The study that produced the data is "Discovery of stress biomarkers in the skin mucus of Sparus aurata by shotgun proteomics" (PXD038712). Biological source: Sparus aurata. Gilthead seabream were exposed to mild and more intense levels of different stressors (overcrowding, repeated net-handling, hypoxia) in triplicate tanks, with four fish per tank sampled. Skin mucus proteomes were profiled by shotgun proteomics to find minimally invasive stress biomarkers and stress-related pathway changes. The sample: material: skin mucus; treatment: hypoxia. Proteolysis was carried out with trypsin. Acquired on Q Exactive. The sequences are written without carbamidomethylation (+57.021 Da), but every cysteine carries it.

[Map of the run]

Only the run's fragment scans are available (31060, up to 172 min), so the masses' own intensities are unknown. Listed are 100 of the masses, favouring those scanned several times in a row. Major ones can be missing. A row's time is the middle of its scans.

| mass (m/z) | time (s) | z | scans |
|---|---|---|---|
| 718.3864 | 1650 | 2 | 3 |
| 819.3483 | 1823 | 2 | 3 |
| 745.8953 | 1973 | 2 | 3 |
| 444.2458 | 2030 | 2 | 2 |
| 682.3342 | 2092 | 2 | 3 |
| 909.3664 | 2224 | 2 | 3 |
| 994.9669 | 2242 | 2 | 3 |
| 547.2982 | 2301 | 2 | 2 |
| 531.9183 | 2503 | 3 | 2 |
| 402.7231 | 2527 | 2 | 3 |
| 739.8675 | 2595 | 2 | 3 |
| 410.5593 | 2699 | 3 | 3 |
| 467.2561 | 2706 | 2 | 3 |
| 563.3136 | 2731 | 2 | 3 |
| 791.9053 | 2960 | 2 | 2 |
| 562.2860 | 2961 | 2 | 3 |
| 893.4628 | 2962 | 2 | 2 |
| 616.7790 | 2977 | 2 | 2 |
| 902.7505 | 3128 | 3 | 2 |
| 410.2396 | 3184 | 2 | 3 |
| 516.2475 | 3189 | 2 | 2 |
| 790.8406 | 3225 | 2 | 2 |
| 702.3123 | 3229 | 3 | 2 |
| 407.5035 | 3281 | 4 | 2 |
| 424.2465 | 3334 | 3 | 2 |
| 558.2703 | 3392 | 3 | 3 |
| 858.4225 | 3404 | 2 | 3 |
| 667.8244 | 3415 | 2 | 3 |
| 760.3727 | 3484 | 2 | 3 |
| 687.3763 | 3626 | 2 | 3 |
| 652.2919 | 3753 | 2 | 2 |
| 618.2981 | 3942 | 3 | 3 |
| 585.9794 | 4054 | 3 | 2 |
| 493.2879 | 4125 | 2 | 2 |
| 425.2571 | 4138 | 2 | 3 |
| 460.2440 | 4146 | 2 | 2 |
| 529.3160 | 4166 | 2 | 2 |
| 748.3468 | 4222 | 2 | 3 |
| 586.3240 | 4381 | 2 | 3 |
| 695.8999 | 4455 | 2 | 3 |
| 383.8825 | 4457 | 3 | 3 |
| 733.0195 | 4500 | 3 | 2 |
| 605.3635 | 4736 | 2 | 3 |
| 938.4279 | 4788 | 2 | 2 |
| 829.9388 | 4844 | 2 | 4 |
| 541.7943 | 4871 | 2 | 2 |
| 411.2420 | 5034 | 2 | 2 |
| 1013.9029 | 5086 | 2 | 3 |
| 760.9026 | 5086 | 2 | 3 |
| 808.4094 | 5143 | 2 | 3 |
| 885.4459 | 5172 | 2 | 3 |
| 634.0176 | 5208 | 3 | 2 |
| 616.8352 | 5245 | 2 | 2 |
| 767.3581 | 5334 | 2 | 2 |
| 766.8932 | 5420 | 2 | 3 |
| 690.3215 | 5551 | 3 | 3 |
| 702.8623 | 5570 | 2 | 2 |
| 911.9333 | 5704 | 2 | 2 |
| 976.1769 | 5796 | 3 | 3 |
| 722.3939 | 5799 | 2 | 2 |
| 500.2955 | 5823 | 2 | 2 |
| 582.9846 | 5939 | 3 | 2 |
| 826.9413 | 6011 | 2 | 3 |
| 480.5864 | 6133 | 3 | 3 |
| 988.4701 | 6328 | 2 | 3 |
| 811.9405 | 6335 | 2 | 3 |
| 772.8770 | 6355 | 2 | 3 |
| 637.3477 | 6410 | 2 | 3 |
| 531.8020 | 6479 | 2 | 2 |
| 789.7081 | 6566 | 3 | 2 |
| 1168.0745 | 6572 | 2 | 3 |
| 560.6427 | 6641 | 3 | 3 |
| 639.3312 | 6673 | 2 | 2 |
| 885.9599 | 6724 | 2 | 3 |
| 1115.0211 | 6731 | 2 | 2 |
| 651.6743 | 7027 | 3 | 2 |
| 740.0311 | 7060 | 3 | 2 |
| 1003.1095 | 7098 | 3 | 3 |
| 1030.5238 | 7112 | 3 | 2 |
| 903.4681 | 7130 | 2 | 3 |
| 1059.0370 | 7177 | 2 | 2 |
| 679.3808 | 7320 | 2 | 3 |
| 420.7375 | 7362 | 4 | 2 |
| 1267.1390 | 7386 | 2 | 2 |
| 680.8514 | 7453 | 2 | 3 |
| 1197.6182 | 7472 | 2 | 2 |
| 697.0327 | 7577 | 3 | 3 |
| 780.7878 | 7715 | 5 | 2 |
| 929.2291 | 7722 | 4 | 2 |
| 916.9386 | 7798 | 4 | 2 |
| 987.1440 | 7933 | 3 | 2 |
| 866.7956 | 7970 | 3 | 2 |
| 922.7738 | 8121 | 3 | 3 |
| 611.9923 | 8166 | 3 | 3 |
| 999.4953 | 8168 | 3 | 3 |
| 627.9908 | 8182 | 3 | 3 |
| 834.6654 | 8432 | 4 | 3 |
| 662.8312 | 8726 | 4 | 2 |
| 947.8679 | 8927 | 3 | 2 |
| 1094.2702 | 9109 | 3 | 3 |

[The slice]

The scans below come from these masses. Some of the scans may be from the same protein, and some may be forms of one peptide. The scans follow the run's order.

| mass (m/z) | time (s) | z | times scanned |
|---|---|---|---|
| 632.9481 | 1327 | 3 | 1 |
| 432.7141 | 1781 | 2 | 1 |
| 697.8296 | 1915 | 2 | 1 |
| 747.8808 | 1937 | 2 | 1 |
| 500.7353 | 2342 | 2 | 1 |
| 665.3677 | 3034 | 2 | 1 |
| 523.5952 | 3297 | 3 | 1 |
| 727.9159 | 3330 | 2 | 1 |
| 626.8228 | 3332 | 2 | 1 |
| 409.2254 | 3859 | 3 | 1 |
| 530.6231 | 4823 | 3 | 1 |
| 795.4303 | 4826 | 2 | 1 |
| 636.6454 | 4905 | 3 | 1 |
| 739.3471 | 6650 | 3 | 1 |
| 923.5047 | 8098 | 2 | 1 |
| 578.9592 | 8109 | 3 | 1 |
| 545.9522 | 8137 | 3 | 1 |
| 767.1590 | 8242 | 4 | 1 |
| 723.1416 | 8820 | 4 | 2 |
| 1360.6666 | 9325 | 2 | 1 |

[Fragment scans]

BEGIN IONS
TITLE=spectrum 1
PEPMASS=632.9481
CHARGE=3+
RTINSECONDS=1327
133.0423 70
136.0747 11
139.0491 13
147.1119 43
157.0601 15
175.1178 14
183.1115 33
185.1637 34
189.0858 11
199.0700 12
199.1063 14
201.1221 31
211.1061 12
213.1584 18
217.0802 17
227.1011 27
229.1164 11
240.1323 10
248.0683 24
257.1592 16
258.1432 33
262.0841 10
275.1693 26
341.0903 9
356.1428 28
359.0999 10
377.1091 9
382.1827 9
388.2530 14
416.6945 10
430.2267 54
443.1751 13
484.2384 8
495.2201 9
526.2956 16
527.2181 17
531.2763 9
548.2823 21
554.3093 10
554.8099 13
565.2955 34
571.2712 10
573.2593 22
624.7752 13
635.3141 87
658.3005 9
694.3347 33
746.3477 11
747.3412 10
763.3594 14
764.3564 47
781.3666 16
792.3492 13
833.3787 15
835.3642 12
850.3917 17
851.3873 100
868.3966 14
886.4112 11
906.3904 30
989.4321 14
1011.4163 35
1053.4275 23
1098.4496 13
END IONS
Interpreted peaks: 147.1119 y1; 275.1693 y2; 388.2530 y3; 548.2823 y4; 635.3141 y5; 764.3564 y6; 851.3873 y7; 1011.4163 y8; 1098.4496 y9; 229.1164 b2; 886.4112 b8; 257.1592 y2-H2O; 258.1432 y2-NH3; 746.3477 y6-H2O; 833.3787 y7-H2O; 211.1061 b2-H2O; 565.2955 b5-H2O; 694.3347 b6-H2O; 781.3666 b7-H2O; 868.3966 b8-H2O; 201.1221 a2; 189.0858 internal ES-CO; 199.0700 internal ES-H2O; 199.1063 internal PE-CO; 217.0802 internal ES; 227.1011 internal PE; 248.0683 internal SC; 356.1428 internal PEE; 359.0999 internal CSE-H2O; 377.1091 internal CSE; 443.1751 internal PEES; 484.2384 internal KPEE; 133.0423 Imm-C(cam)
Proposed peptides:
  EVKPEESSCSESCLQK (almost certain, 99%)

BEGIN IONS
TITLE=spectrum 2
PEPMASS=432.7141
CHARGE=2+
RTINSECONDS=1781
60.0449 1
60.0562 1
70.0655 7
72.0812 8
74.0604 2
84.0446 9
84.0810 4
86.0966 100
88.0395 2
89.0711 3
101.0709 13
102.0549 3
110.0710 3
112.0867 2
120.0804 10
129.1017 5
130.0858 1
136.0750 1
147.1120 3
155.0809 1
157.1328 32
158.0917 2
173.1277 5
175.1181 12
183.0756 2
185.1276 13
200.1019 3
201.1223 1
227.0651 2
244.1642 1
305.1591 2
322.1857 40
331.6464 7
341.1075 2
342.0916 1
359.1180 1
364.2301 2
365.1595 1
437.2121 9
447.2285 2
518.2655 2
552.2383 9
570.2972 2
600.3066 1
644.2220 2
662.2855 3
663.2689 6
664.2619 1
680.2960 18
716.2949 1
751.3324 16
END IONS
Interpreted peaks: 175.1181 y1; 322.1857 y2; 437.2121 y3; 552.2383 y4; 680.2960 y5; 751.3324 y6; 185.1276 b2; 158.0917 y1-NH3; 305.1591 y2-NH3; 662.2855 y5-H2O; 663.2689 y5-NH3; 331.6464 y5-H2O²⁺; 157.1328 a2; 200.1019 internal AQ; 359.1180 internal QDD; 84.0446 Imm-Q-NH3; 86.0966 Imm-L/I; 88.0395 Imm-D; 101.0709 Imm-Q; 112.0867 Imm-R-NH3; 120.0804 Imm-F
Proposed peptides:
  LAQDDFR (almost certain, 99%)

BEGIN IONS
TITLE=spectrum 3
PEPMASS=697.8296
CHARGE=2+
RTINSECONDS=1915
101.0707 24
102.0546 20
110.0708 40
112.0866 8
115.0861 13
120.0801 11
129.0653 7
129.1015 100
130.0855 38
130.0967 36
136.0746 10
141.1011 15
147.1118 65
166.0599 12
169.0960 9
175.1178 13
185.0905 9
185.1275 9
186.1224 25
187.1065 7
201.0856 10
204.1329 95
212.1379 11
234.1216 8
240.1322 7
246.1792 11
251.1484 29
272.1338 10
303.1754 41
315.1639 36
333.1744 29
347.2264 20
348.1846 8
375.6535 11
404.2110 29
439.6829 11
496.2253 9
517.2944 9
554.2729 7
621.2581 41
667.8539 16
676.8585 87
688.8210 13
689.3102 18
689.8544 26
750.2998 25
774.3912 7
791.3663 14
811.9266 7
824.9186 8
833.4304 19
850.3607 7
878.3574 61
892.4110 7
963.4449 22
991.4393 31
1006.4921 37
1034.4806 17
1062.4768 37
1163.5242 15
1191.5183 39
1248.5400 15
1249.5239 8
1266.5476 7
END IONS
Interpreted peaks: 147.1118 y1; 204.1329 y2; 333.1744 y3; 404.2110 y4; 517.2944 y5; 774.3912 y7; 272.1338 b2; 621.2581 b5; 750.2998 b6; 375.6535 b6²⁺; 878.3574 b7; 439.6829 b7²⁺; 991.4393 b8; 496.2253 b8²⁺; 1062.4768 b9; 1191.5183 b10; 1248.5400 b11; 129.1015 y1-H2O; 130.0855 y1-NH3; 186.1224 y2-H2O; 187.1065 y2-NH3; 315.1639 y3-H2O; 850.3607 a7; 963.4449 a8; 1034.4806 a9; 1163.5242 a10; 688.8210 p-H2O²⁺; 689.3102 p-NH3²⁺; 185.1275 internal LA; 201.0856 internal AE; 101.0707 Imm-Q; 102.0546 Imm-E; 112.0866 Imm-R-NH3; 120.0801 Imm-F
Proposed peptides:
  RDFSDEQLAEGK (almost certain, 99%)

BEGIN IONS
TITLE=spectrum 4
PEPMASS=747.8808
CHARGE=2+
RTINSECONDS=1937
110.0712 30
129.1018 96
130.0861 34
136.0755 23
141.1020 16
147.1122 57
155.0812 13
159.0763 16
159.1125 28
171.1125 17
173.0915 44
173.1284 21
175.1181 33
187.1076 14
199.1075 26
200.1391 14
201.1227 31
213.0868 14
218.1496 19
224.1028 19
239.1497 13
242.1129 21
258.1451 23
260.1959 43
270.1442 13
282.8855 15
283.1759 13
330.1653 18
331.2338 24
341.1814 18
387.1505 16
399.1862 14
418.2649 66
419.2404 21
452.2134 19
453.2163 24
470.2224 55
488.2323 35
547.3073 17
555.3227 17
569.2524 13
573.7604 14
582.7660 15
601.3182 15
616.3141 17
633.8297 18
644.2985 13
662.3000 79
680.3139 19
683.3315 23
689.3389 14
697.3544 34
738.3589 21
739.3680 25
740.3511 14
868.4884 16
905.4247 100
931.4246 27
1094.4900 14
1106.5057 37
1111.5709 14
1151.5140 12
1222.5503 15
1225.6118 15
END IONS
Interpreted peaks: 147.1122 y1; 218.1496 y2; 331.2338 y3; 418.2649 y4; 555.3227 y5; 868.4884 y8; 1111.5709 y10; 1225.6118 y11; 697.3544 y13²⁺; 199.1075 b2; 270.1442 b3; 582.7660 b11²⁺; 129.1018 y1-H2O; 130.0861 y1-NH3; 200.1391 y2-H2O; 201.1227 y2-NH3; 573.7604 b11-H2O²⁺; 171.1125 a2; 739.3680 p-NH3²⁺; 110.0712 Imm-H
Proposed peptides:
  TPANDQAELHSLAK (almost certain, 99%)

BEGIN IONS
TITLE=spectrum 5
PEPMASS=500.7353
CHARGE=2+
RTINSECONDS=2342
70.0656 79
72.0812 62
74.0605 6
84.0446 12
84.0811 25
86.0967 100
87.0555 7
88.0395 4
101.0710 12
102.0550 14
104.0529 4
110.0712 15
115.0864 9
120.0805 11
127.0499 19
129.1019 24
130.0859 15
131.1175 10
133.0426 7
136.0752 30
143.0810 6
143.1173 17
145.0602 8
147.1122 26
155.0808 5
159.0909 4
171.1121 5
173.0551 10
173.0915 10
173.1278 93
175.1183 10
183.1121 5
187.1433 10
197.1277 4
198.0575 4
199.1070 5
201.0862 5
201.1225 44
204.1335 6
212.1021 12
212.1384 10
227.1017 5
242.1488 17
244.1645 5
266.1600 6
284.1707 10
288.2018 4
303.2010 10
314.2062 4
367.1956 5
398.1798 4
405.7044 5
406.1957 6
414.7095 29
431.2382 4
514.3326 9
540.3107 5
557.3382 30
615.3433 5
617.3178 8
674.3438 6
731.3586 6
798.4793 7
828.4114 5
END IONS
Interpreted peaks: 147.1122 y1; 284.1707 y2; 431.2382 y3; 617.3178 y4; 731.3586 y5; 828.4114 y6; 414.7095 y6²⁺; 173.0551 b2; 129.1019 y1-H2O; 130.0859 y1-NH3; 266.1600 y2-H2O; 406.1957 y6-NH3²⁺; 145.0602 a2; 398.1798 internal PNW; 70.0656 Imm-P; 84.0811 Imm-K-NH3; 87.0555 Imm-N; 88.0395 Imm-D; 110.0712 Imm-H; 120.0805 Imm-F; 159.0909 Imm-W
Proposed peptides:
  GDPNWFHK (almost certain, 99%)

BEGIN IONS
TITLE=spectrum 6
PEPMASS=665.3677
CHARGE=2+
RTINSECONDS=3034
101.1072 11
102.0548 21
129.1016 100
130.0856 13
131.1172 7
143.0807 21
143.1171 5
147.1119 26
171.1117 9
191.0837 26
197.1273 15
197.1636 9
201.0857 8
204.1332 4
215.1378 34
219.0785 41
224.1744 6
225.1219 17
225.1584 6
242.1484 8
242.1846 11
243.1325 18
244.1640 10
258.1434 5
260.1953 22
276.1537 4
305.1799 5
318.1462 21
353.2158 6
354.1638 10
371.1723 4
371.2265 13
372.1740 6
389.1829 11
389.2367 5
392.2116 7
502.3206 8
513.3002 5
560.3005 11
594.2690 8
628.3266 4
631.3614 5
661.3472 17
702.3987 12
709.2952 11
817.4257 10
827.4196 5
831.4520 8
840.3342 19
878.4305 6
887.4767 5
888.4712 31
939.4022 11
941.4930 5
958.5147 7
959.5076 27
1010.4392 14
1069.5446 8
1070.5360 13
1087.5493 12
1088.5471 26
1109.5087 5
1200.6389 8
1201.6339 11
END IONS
Interpreted peaks: 147.1119 y1; 260.1953 y2; 1201.6339 y10; 827.4196 b7; 1070.5360 b9; 129.1016 y1-H2O; 130.0856 y1-NH3; 242.1846 y2-H2O; 101.1072 a1
Proposed peptides:
  KNFNSVHKDIK (more likely than not, 80%)
  other (less likely, 20%)
Probable co-eluting peptide: SMVAVMDSDSTGK (2+), giving 204.1332 y2; 219.0785 b2; 305.1799 y3; 318.1462 b3; 389.1829 b4; 392.2116 y4; 594.2690 y6; 709.2952 y7; 840.3342 y8; 939.4022 y9; 1010.4392 y10; 1109.5087 y11

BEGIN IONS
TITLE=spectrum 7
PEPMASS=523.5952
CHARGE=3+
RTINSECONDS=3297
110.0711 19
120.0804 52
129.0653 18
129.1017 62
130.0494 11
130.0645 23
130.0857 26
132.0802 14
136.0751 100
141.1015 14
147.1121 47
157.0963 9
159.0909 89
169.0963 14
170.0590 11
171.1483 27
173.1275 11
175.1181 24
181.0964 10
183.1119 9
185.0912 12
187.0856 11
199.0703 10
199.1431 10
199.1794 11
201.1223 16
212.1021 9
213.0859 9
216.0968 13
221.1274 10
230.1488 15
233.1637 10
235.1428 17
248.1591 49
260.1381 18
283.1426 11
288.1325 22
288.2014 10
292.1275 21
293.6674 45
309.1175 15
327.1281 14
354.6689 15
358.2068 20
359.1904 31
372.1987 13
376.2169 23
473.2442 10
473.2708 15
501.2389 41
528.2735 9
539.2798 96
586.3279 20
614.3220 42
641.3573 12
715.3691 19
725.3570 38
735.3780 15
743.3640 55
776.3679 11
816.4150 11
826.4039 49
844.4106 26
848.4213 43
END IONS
Interpreted peaks: 147.1121 y1; 248.1591 y2; 376.2169 y3; 539.2798 y4; 725.3570 y5; 826.4039 y6; 216.0968 b2; 372.1987 b3; 501.2389 b4; 614.3220 b5; 743.3640 b6; 844.4106 b7; 129.1017 y1-H2O; 130.0857 y1-NH3; 230.1488 y2-H2O; 358.2068 y3-H2O; 359.1904 y3-NH3; 354.6689 y5-NH3²⁺; 199.0703 b2-NH3; 473.2442 a4; 586.3279 a5; 715.3691 a6; 816.4150 a7; 260.1381 internal TW-CO; 288.1325 internal TW; 292.1275 internal YQ; 528.2735 internal RELE; 136.0751 Imm-Y; 159.0909 Imm-W
Proposed peptides:
  SQRELETWYQTK (almost certain, 99%)

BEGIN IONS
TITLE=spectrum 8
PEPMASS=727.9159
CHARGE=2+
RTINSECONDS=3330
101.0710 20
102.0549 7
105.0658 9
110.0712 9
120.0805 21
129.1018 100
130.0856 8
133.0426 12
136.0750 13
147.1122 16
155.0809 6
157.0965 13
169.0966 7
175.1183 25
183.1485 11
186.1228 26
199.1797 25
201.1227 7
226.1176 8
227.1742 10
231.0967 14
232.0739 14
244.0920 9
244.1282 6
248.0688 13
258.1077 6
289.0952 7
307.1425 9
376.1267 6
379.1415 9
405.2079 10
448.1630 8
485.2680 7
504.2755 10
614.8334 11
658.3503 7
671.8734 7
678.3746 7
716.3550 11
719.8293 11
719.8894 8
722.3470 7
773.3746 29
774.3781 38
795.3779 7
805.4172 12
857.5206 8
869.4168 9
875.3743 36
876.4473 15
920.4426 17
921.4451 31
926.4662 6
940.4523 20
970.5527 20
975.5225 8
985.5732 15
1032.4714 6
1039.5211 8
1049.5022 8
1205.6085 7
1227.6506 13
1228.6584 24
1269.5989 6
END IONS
Interpreted peaks: 147.1122 y1; 857.5206 y7; 985.5732 y9; 1228.6584 y11; 614.8334 y11²⁺; 227.1742 b2; 129.1018 y1-H2O; 130.0856 y1-NH3; 199.1797 a2; 101.0710 Imm-Q; 102.0549 Imm-E
Proposed peptides:
  IINEGAAILRQEK (highly likely, 90%)
Probable co-eluting peptide: GVSCQFGPDVTER (2+), giving 157.0965 b2; 175.1183 y1; 244.1282 b3; 405.2079 y3; 504.2755 y4; 716.3550 y6; 773.3746 y7; 920.4426 y8

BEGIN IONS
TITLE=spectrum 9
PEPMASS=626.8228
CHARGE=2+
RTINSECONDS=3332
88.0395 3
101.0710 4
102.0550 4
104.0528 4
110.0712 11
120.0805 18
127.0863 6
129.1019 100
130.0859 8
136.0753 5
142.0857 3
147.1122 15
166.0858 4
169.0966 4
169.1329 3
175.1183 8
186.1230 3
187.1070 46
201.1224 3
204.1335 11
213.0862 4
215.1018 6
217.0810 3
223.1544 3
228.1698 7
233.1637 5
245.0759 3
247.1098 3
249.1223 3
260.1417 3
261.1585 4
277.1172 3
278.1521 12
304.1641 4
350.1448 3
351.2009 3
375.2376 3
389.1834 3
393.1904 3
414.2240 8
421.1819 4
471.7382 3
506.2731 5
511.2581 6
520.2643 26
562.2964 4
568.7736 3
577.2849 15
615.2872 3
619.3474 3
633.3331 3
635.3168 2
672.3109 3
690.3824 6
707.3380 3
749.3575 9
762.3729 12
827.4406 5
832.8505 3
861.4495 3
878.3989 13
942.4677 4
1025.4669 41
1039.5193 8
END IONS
Interpreted peaks: 175.1183 y1; 393.1904 y3; 506.2731 y4; 635.3168 y5; 749.3575 y6; 878.3989 y7; 1025.4669 y8; 577.2849 y9²⁺; 228.1698 b2; 375.2376 b3; 568.7736 y9-NH3²⁺; 102.0550 Imm-E; 104.0528 Imm-M; 120.0805 Imm-F
Proposed peptides:
  VKFENELSMR (almost certain, 99%)
Probable co-eluting peptide: DVPDHAVLEMK (2+), giving 147.1122 y1; 215.1018 b2; 278.1521 y2; 619.3474 y5; 690.3824 y6; 827.4406 y7; 942.4677 y8; 1039.5193 y9

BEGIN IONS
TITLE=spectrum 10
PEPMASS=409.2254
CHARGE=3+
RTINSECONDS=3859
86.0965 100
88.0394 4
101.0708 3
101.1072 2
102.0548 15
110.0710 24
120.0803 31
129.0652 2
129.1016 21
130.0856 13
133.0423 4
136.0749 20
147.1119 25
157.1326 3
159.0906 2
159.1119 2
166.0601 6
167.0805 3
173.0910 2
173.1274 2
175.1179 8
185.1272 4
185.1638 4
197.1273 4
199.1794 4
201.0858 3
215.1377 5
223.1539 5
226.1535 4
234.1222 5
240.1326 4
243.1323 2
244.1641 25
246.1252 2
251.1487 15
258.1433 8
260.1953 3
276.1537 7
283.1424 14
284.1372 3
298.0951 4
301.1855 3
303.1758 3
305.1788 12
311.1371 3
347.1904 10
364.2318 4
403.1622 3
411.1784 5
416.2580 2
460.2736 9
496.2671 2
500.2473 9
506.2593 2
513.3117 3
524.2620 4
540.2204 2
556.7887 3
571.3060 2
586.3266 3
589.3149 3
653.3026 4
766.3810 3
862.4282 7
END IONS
Interpreted peaks: 147.1119 y1; 276.1537 y2; 347.1904 y3; 460.2736 y4; 589.3149 y5; 862.4282 y7; 500.2473 y8²⁺; 556.7887 y9²⁺; 364.2318 b3; 524.2620 b4; 766.3810 b6; 129.1016 y1-H2O; 130.0856 y1-NH3; 258.1433 y2-H2O; 571.3060 y5-H2O; 199.1794 a2; 496.2671 a4; 157.1326 internal LA-CO; 173.0910 internal AE-CO; 185.1272 internal LA; 201.0858 internal AE; 215.1377 internal LE-CO; 223.1539 internal LH-CO; 243.1323 internal LE; 251.1487 internal LH; 298.0951 internal HC; 403.1622 internal CLE; 411.1784 internal LHC; 540.2204 internal HCLE; 86.0965 Imm-L/I; 101.1072 Imm-K; 102.0548 Imm-E; 110.0710 Imm-H; 133.0423 Imm-C(cam)
Proposed peptides:
  ILHCLELAEK (almost certain, 99%)

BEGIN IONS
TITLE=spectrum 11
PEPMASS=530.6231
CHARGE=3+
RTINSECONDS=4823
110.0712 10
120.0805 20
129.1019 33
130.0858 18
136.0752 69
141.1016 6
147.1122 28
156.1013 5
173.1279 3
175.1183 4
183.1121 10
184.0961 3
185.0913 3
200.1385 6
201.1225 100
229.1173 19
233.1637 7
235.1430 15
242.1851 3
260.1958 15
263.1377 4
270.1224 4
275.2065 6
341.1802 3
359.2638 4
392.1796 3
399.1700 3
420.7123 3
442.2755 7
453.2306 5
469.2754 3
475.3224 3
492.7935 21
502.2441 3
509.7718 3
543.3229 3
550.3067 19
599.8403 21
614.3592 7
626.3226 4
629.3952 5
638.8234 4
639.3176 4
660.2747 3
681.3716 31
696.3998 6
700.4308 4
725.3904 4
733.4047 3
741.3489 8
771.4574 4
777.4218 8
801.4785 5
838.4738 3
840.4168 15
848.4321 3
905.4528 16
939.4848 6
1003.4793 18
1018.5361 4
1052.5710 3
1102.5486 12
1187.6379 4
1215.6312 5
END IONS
Interpreted peaks: 147.1122 y1; 260.1958 y2; 359.2638 y3; 771.4574 y7; 492.7935 y9²⁺; 550.3067 y10²⁺; 599.8403 y11²⁺; 681.3716 y12²⁺; 229.1173 b2; 392.1796 b3; 1003.4793 b9; 502.2441 b9²⁺; 1102.5486 b10; 129.1019 y1-H2O; 130.0858 y1-NH3; 242.1851 y2-H2O; 201.1225 a2; 185.0913 internal PS; 235.1430 internal YV-CO; 263.1377 internal YV; 136.0752 Imm-Y
Proposed peptides:
  DLYVDGRPSVEVLK (almost certain, 99%)
Probable co-eluting peptide: NLKPVGSMQFLGDEETVKK (4+), giving 275.2065 y2; 475.3224 y4; 696.3998 b7; 733.4047 y6; 848.4321 y7; 905.4528 y8; 1018.5361 y9

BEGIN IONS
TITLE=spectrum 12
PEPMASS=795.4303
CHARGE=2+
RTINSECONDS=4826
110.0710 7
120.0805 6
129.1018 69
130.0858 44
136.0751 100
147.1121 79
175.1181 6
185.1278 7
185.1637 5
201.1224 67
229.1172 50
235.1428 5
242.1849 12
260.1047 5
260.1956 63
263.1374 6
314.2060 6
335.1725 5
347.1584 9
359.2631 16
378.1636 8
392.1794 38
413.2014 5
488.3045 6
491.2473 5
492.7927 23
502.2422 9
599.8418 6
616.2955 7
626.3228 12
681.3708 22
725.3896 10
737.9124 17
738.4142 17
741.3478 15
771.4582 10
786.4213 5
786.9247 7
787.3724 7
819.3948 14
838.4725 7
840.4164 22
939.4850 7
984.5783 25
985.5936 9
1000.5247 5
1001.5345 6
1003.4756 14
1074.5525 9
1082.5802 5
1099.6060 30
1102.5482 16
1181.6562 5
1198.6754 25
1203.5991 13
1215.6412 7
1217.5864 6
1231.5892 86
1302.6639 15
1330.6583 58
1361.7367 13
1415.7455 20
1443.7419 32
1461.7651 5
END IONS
Same neutral mass as scan 11, in a different charge state and at about the same time. The peaks in common include that scan's b10, y1, y2, y3, y7, y9²⁺, y11²⁺ and y12²⁺.
Interpreted peaks: 147.1121 y1; 260.1956 y2; 359.2631 y3; 488.3045 y4; 771.4582 y7; 984.5783 y9; 492.7927 y9²⁺; 1099.6060 y10; 1198.6754 y11; 599.8418 y11²⁺; 1361.7367 y12; 681.3708 y12²⁺; 737.9124 y13²⁺; 229.1172 b2; 392.1794 b3; 491.2473 b4; 819.3948 b7; 1003.4756 b9; 502.2422 b9²⁺; 1102.5482 b10; 1231.5892 b11; 616.2955 b11²⁺; 1330.6583 b12; 1443.7419 b13; 129.1018 y1-H2O; 130.0858 y1-NH3; 242.1849 y2-H2O; 1082.5802 y10-NH3; 1181.6562 y11-NH3; 201.1224 a2; 1074.5525 a10; 1203.5991 a11; 1302.6639 a12; 1415.7455 a13; 786.4213 p-H2O²⁺; 235.1428 internal YV-CO; 263.1374 internal YV; 378.1636 internal YVD; 413.2014 internal PSVE; 136.0751 Imm-Y; 738.4142 y13²⁺ iso1; 786.9247 p-H2O²⁺ iso1
Proposed peptides:
  DLYVDGRPSVEVLK (almost certain, 99%)

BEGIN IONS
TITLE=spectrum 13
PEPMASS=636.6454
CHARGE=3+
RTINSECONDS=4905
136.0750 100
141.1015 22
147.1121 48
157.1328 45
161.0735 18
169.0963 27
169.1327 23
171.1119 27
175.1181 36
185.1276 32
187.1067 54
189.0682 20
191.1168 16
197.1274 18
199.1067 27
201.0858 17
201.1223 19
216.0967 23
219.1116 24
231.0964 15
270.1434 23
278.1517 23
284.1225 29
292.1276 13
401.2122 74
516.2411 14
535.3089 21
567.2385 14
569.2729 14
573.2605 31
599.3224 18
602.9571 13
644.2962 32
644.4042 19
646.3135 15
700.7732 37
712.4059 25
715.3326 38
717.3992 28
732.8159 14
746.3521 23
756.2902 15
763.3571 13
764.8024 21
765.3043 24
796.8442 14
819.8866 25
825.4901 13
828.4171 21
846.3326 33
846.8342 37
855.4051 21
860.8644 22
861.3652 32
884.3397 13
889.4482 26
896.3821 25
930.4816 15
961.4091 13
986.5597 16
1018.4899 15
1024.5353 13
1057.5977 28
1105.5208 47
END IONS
Interpreted peaks: 147.1121 y1; 717.3992 y5; 889.4482 y7; 1018.4899 y8; 1105.5208 y9; 646.3135 y11²⁺; 746.3521 y13²⁺; 819.8866 y14²⁺; 855.4051 y15²⁺; 602.9571 y16³⁺; 199.1067 b2; 270.1434 b3; 715.3326 b14-NH3²⁺; 171.1119 a2; 516.2411 internal PAFAE
Proposed peptides:
  TPAFAESVSEGDVRWEK (almost certain, 99%)

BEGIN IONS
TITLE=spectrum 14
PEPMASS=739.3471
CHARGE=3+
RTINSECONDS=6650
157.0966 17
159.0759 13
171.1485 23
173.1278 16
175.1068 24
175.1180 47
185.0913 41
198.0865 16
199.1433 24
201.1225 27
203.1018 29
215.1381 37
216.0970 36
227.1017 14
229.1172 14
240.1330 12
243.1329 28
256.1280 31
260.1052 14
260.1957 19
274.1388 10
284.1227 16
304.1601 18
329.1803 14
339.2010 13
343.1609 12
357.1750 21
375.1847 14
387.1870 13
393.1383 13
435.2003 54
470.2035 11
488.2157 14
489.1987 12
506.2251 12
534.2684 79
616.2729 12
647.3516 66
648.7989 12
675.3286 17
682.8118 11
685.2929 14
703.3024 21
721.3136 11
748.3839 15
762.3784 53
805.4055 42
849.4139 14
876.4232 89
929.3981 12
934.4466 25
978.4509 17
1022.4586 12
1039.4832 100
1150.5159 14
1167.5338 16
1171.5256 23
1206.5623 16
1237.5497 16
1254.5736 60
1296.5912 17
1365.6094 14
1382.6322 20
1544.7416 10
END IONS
Interpreted peaks: 175.1180 y1; 304.1601 y2; 435.2003 y3; 534.2684 y4; 647.3516 y5; 762.3784 y6; 876.4232 y7; 1039.4832 y8; 1167.5338 y9; 1254.5736 y10; 1382.6322 y11; 203.1018 b2; 274.1388 b3; 375.1847 b4; 506.2251 b5; 721.3136 b7; 1022.4586 y8-NH3; 1150.5159 y9-NH3; 1237.5497 y10-NH3; 1365.6094 y11-NH3; 682.8118 y11-H2O²⁺; 185.0913 b2-H2O; 256.1280 b3-H2O; 357.1750 b4-H2O; 488.2157 b5-H2O; 616.2729 b6-H2O; 703.3024 b7-H2O; 175.1068 a2; 173.1278 internal SI-CO; 198.0865 internal QS-H2O; 201.1225 internal SI; 216.0970 internal QS; 229.1172 internal DI; 260.1052 internal MQ; 329.1803 internal QSI; 343.1609 internal NDI; 393.1383 internal YND
Proposed peptides:
  TTATMQSIQSQYNDIVMER (more likely than not, 75%)
  other (less likely, 25%)

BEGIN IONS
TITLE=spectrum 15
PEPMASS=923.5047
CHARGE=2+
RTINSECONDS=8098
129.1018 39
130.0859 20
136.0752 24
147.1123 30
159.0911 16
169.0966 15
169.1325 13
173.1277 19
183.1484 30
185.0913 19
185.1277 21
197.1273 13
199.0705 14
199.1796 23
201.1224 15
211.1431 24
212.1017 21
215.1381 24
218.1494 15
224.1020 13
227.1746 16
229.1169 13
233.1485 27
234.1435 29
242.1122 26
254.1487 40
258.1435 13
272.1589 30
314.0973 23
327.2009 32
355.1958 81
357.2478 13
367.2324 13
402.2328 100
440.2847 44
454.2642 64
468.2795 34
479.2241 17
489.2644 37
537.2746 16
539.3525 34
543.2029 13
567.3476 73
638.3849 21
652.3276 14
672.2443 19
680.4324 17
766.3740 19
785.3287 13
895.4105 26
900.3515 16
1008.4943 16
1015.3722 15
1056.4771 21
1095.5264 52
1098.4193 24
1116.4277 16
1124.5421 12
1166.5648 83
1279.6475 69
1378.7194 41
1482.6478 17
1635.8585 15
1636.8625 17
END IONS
Interpreted peaks: 147.1123 y1; 234.1435 y2; 402.2328 y4; 489.2644 y5; 652.3276 y6; 766.3740 y7; 895.4105 y8; 1008.4943 y9; 1095.5264 y10; 1166.5648 y11; 1279.6475 y12; 1378.7194 y13; 1635.8585 y16; 211.1431 b2; 355.1958 b4; 468.2795 b5; 567.3476 b6; 680.4324 b7; 129.1018 y1-H2O; 130.0859 y1-NH3; 183.1484 a2; 327.2009 a4; 440.2847 a5; 539.3525 a6; 169.0966 internal PA; 173.1277 internal SL-CO; 185.0913 internal PS; 185.1277 internal IA; 201.1224 internal SL; 224.1020 internal PSG-H2O; 242.1122 internal PSG; 254.1487 internal IAS-H2O; 258.1435 internal SGL; 272.1589 internal IAS; 454.2642 internal PSGLV; 136.0752 Imm-Y; 1636.8625 y16 iso1
Proposed peptides:
  LPSGLVIASLENYSPASK (almost certain, 99%)

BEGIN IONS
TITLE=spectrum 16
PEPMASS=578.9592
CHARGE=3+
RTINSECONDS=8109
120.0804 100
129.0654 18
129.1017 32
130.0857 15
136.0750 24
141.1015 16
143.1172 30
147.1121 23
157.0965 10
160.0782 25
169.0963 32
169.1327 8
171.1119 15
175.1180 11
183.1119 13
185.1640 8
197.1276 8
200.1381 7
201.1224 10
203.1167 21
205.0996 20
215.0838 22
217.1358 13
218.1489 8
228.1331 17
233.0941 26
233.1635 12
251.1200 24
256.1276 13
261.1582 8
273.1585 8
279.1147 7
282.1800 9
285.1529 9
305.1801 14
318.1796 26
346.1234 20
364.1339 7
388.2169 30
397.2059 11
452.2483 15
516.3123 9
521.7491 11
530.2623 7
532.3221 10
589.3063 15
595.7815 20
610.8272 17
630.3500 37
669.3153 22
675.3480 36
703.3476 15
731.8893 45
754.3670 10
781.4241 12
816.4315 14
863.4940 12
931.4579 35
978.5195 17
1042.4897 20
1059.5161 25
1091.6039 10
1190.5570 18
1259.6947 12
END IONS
Interpreted peaks: 147.1121 y1; 218.1489 y2; 305.1801 y3; 452.2483 y4; 589.3063 y5; 703.3476 y6; 816.4315 y7; 931.4579 y8; 1059.5161 y9; 530.2623 y9²⁺; 1190.5570 y10; 595.7815 y10²⁺; 669.3153 y11²⁺; 754.3670 y13²⁺; 129.0654 b2; 228.1331 b3; 285.1529 b4; 129.1017 y1-H2O; 130.0857 y1-NH3; 201.1224 y2-NH3; 1042.4897 y9-NH3; 521.7491 y9-NH3²⁺; 200.1381 a3; 318.1796 internal GLF; 120.0804 Imm-F
Proposed peptides:
  GAVGLFMQDLNHFSAK (almost certain, 99%)
Probable co-eluting peptide: MTMIPAIDSFLKPGSK (3+), giving 233.0941 b2; 364.1339 b3; 388.2169 y4; 516.3123 y5; 863.4940 y8; 978.5195 y9; 1091.6039 y10; 1259.6947 y12

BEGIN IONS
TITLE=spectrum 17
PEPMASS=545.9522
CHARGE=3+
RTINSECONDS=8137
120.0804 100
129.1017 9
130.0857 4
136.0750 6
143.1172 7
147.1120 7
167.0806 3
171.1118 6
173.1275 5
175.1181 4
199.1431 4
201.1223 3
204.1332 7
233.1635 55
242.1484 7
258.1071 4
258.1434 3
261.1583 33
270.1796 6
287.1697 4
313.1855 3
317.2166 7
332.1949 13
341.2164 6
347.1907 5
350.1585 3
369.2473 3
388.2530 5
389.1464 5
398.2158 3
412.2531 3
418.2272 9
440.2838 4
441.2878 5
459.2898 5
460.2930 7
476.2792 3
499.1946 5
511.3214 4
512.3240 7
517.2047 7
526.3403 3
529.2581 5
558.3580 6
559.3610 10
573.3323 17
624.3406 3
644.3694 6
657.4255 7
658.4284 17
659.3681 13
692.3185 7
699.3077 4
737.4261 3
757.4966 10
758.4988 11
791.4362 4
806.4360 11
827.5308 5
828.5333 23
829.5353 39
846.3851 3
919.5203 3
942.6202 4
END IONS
Interpreted peaks: 147.1120 y1; 347.1907 y3; 418.2272 y4; 659.3681 y6; 806.4360 y7; 919.5203 y8; 389.1464 b3; 517.2047 b4; 129.1017 y1-H2O; 130.0857 y1-NH3; 258.1434 y2-H2O; 529.2581 y5-NH3; 499.1946 b4-H2O; 699.3077 b6-H2O; 313.1855 internal LQA; 120.0804 Imm-F
Proposed peptides:
  QMEQISLFLQAAEK (almost certain, 99%)

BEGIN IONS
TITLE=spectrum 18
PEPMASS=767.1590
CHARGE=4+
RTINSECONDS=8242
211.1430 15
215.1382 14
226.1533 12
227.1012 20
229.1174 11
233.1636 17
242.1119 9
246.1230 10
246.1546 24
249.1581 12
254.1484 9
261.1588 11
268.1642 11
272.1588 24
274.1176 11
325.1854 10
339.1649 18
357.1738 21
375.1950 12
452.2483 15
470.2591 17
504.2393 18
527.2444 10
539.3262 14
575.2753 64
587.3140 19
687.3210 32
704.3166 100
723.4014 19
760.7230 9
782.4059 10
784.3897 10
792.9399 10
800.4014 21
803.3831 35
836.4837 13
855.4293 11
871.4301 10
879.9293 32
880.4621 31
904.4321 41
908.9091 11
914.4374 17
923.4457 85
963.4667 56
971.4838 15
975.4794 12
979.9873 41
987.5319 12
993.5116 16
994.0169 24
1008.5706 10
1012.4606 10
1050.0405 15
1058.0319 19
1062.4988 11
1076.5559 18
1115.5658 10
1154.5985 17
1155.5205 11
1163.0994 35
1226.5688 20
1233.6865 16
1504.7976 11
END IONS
Interpreted peaks: 246.1546 y2; 375.1950 y3; 504.2393 y4; 575.2753 y5; 704.3166 y6; 803.3831 y7; 904.4321 y8; 1062.4988 y10; 879.9293 y17²⁺; 923.4457 y18²⁺; 979.9873 y19²⁺; 1058.0319 y21²⁺; 1163.0994 y23²⁺; 1504.7976 y30²⁺; 272.1588 b3; 470.2591 b5; 1008.5706 b11; 687.3210 y13-H2O²⁺; 914.4374 y18-H2O²⁺; 254.1484 b3-H2O; 452.2483 b5-H2O; 723.4014 b8-H2O; 211.1430 internal LP; 215.1382 internal LT; 229.1174 internal VE; 268.1642 internal PLG; 357.1738 internal TPTG
Proposed peptides:
  GLTPTGTLPLGVLSGGRPSLESATVEAEEAR (almost certain, 99%)

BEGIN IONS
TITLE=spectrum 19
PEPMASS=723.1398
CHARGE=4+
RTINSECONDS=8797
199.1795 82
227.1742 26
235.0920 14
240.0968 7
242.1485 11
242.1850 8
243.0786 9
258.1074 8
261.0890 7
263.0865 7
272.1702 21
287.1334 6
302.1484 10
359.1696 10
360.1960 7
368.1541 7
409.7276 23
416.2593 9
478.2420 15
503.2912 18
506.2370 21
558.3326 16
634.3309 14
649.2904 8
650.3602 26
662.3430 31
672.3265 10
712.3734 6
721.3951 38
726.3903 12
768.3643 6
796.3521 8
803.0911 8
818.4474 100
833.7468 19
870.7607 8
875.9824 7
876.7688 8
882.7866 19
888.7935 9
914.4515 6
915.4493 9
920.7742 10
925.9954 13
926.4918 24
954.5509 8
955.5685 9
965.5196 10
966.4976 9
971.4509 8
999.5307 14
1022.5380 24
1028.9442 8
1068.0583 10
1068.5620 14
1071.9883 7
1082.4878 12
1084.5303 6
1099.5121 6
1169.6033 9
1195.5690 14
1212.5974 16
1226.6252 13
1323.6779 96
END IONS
Interpreted peaks: 416.2593 y4; 503.2912 y5; 650.3602 y6; 721.3951 y7; 818.4474 y8; 409.7276 y8²⁺; 965.5196 y9; 1022.5380 y10; 1169.6033 y11; 1226.6252 y12; 1323.6779 y13; 662.3430 y13²⁺; 726.3903 y14²⁺; 925.9954 y19²⁺; 999.5307 y20²⁺; 1068.0583 y21²⁺; 712.3734 y21³⁺; 227.1742 b2; 199.1795 a2; 240.0968 internal QE-H2O; 242.1485 internal LQ; 242.1850 internal LK; 258.1074 internal QE; 287.1334 internal TGGA; 302.1484 internal PGF; 359.1696 internal PGFG; 506.2370 internal PGFGF; 926.4918 y19²⁺ iso1; 1068.5620 y21²⁺ iso1
Proposed peptides:
  LLQEGTLHFTGGALKPGFGFPAFSGIAR (almost certain, 99%)

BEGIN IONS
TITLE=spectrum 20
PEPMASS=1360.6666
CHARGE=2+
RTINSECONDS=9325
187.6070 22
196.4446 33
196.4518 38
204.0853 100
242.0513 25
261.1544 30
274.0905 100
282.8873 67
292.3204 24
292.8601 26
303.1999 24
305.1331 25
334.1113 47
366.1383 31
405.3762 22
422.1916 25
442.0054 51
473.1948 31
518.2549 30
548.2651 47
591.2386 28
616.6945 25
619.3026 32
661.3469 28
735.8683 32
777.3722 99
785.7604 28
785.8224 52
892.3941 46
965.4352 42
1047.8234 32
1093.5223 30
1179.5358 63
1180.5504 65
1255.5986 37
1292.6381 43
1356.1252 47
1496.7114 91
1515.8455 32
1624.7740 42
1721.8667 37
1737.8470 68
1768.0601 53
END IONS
Interpreted peaks: 261.1544 y2; 518.2549 y4; 619.3026 y5; 777.3722 y7; 892.3941 y8; 1179.5358 y11; 1292.6381 y12; 1496.7114 y14; 1624.7740 y15; 1737.8470 y16; 473.1948 b5; 965.4352 b9-H2O
Proposed peptides:
  NATDAYFSLLQGFISSLDGTTQENK (highly likely, 90%)

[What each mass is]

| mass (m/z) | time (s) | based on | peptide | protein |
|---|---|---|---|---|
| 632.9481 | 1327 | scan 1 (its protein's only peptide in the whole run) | EVKPEESSCSESCLQK | Tim9 (rests on one peptide) |
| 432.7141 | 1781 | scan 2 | LAQDDFR | Keratin, type I cytoskeletal 13-like (A0A671WE89) (or a close relative) |
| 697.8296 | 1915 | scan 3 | RDFSDEQLAEGK | TAGLN |
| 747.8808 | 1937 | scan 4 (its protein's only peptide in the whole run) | TPANDQAELHSLAK | CPA1 (rests on one peptide) |
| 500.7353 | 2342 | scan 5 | GDPNWFHK | TAGLN |
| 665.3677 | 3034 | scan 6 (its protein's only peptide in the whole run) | KNFNSVHKDIK (uncertain) | Reverse transcriptase domain-containing protein (A0A671VBS7), if the peptide is right (rests on one peptide) |
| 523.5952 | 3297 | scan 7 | SQRELETWYQTK | Keratin, type I cytoskeletal 13-like (A0A671WE89) (or a close relative) |
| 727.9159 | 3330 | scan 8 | IINEGAAILRQEK | Serine/threonine-protein phosphatase (A0A671XG56) |
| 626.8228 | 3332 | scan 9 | VKFENELSMR | Keratin, type I cytoskeletal 13-like (A0A671WE89) (or a close relative) |
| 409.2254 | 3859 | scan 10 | ILHCLELAEK | blvra |
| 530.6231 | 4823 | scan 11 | DLYVDGRPSVEVLK | Serine/threonine-protein phosphatase (A0A671XG56) |
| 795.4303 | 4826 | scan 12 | DLYVDGRPSVEVLK | Serine/threonine-protein phosphatase (A0A671XG56) |
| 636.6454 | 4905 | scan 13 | TPAFAESVSEGDVRWEK | DLST |
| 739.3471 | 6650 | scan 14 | TTATMQSIQSQYNDIVMER (uncertain) | - |
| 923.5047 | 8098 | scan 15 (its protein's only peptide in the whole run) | LPSGLVIASLENYSPASK | UQCRC2 (rests on one peptide) |
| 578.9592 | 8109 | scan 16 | GAVGLFMQDLNHFSAK | blvra |
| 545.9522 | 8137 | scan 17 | QMEQISLFLQAAEK | TAGLN |
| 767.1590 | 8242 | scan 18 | GLTPTGTLPLGVLSGGRPSLESATVEAEEAR | Serine/threonine-protein phosphatase (A0A671XG56) |
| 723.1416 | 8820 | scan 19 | LLQEGTLHFTGGALKPGFGFPAFSGIAR | blvra |
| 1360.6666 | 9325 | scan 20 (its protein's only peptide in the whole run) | NATDAYFSLLQGFISSLDGTTQENK | BROX (rests on one peptide) |

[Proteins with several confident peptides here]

- Scans 2, 7 and 9: 3 peptides of Keratin, type I cytoskeletal 13-like (LOC115576003, A0A671WE89). These scans cover residues 181-197 and 284-295 of its 409 residues.
- Scans 3, 5 and 17: 3 peptides of Transgelin (TAGLN, A0A671X4V3). These scans cover residues 98-111, 155-162 and 169-180 of its 212 residues.
- Scans 8, 11, 12 and 18: 3 peptides of Serine/threonine-protein phosphatase (LOC115592682, A0A671XG56). These scans cover residues 37-50, 67-79 and 429-459 of its 520 residues.
- Scans 10, 16 and 19: 3 peptides of Biliverdin reductase A (blvra, A0A671UCA6). These scans cover residues 139-166, 241-256 and 273-282 of its 289 residues.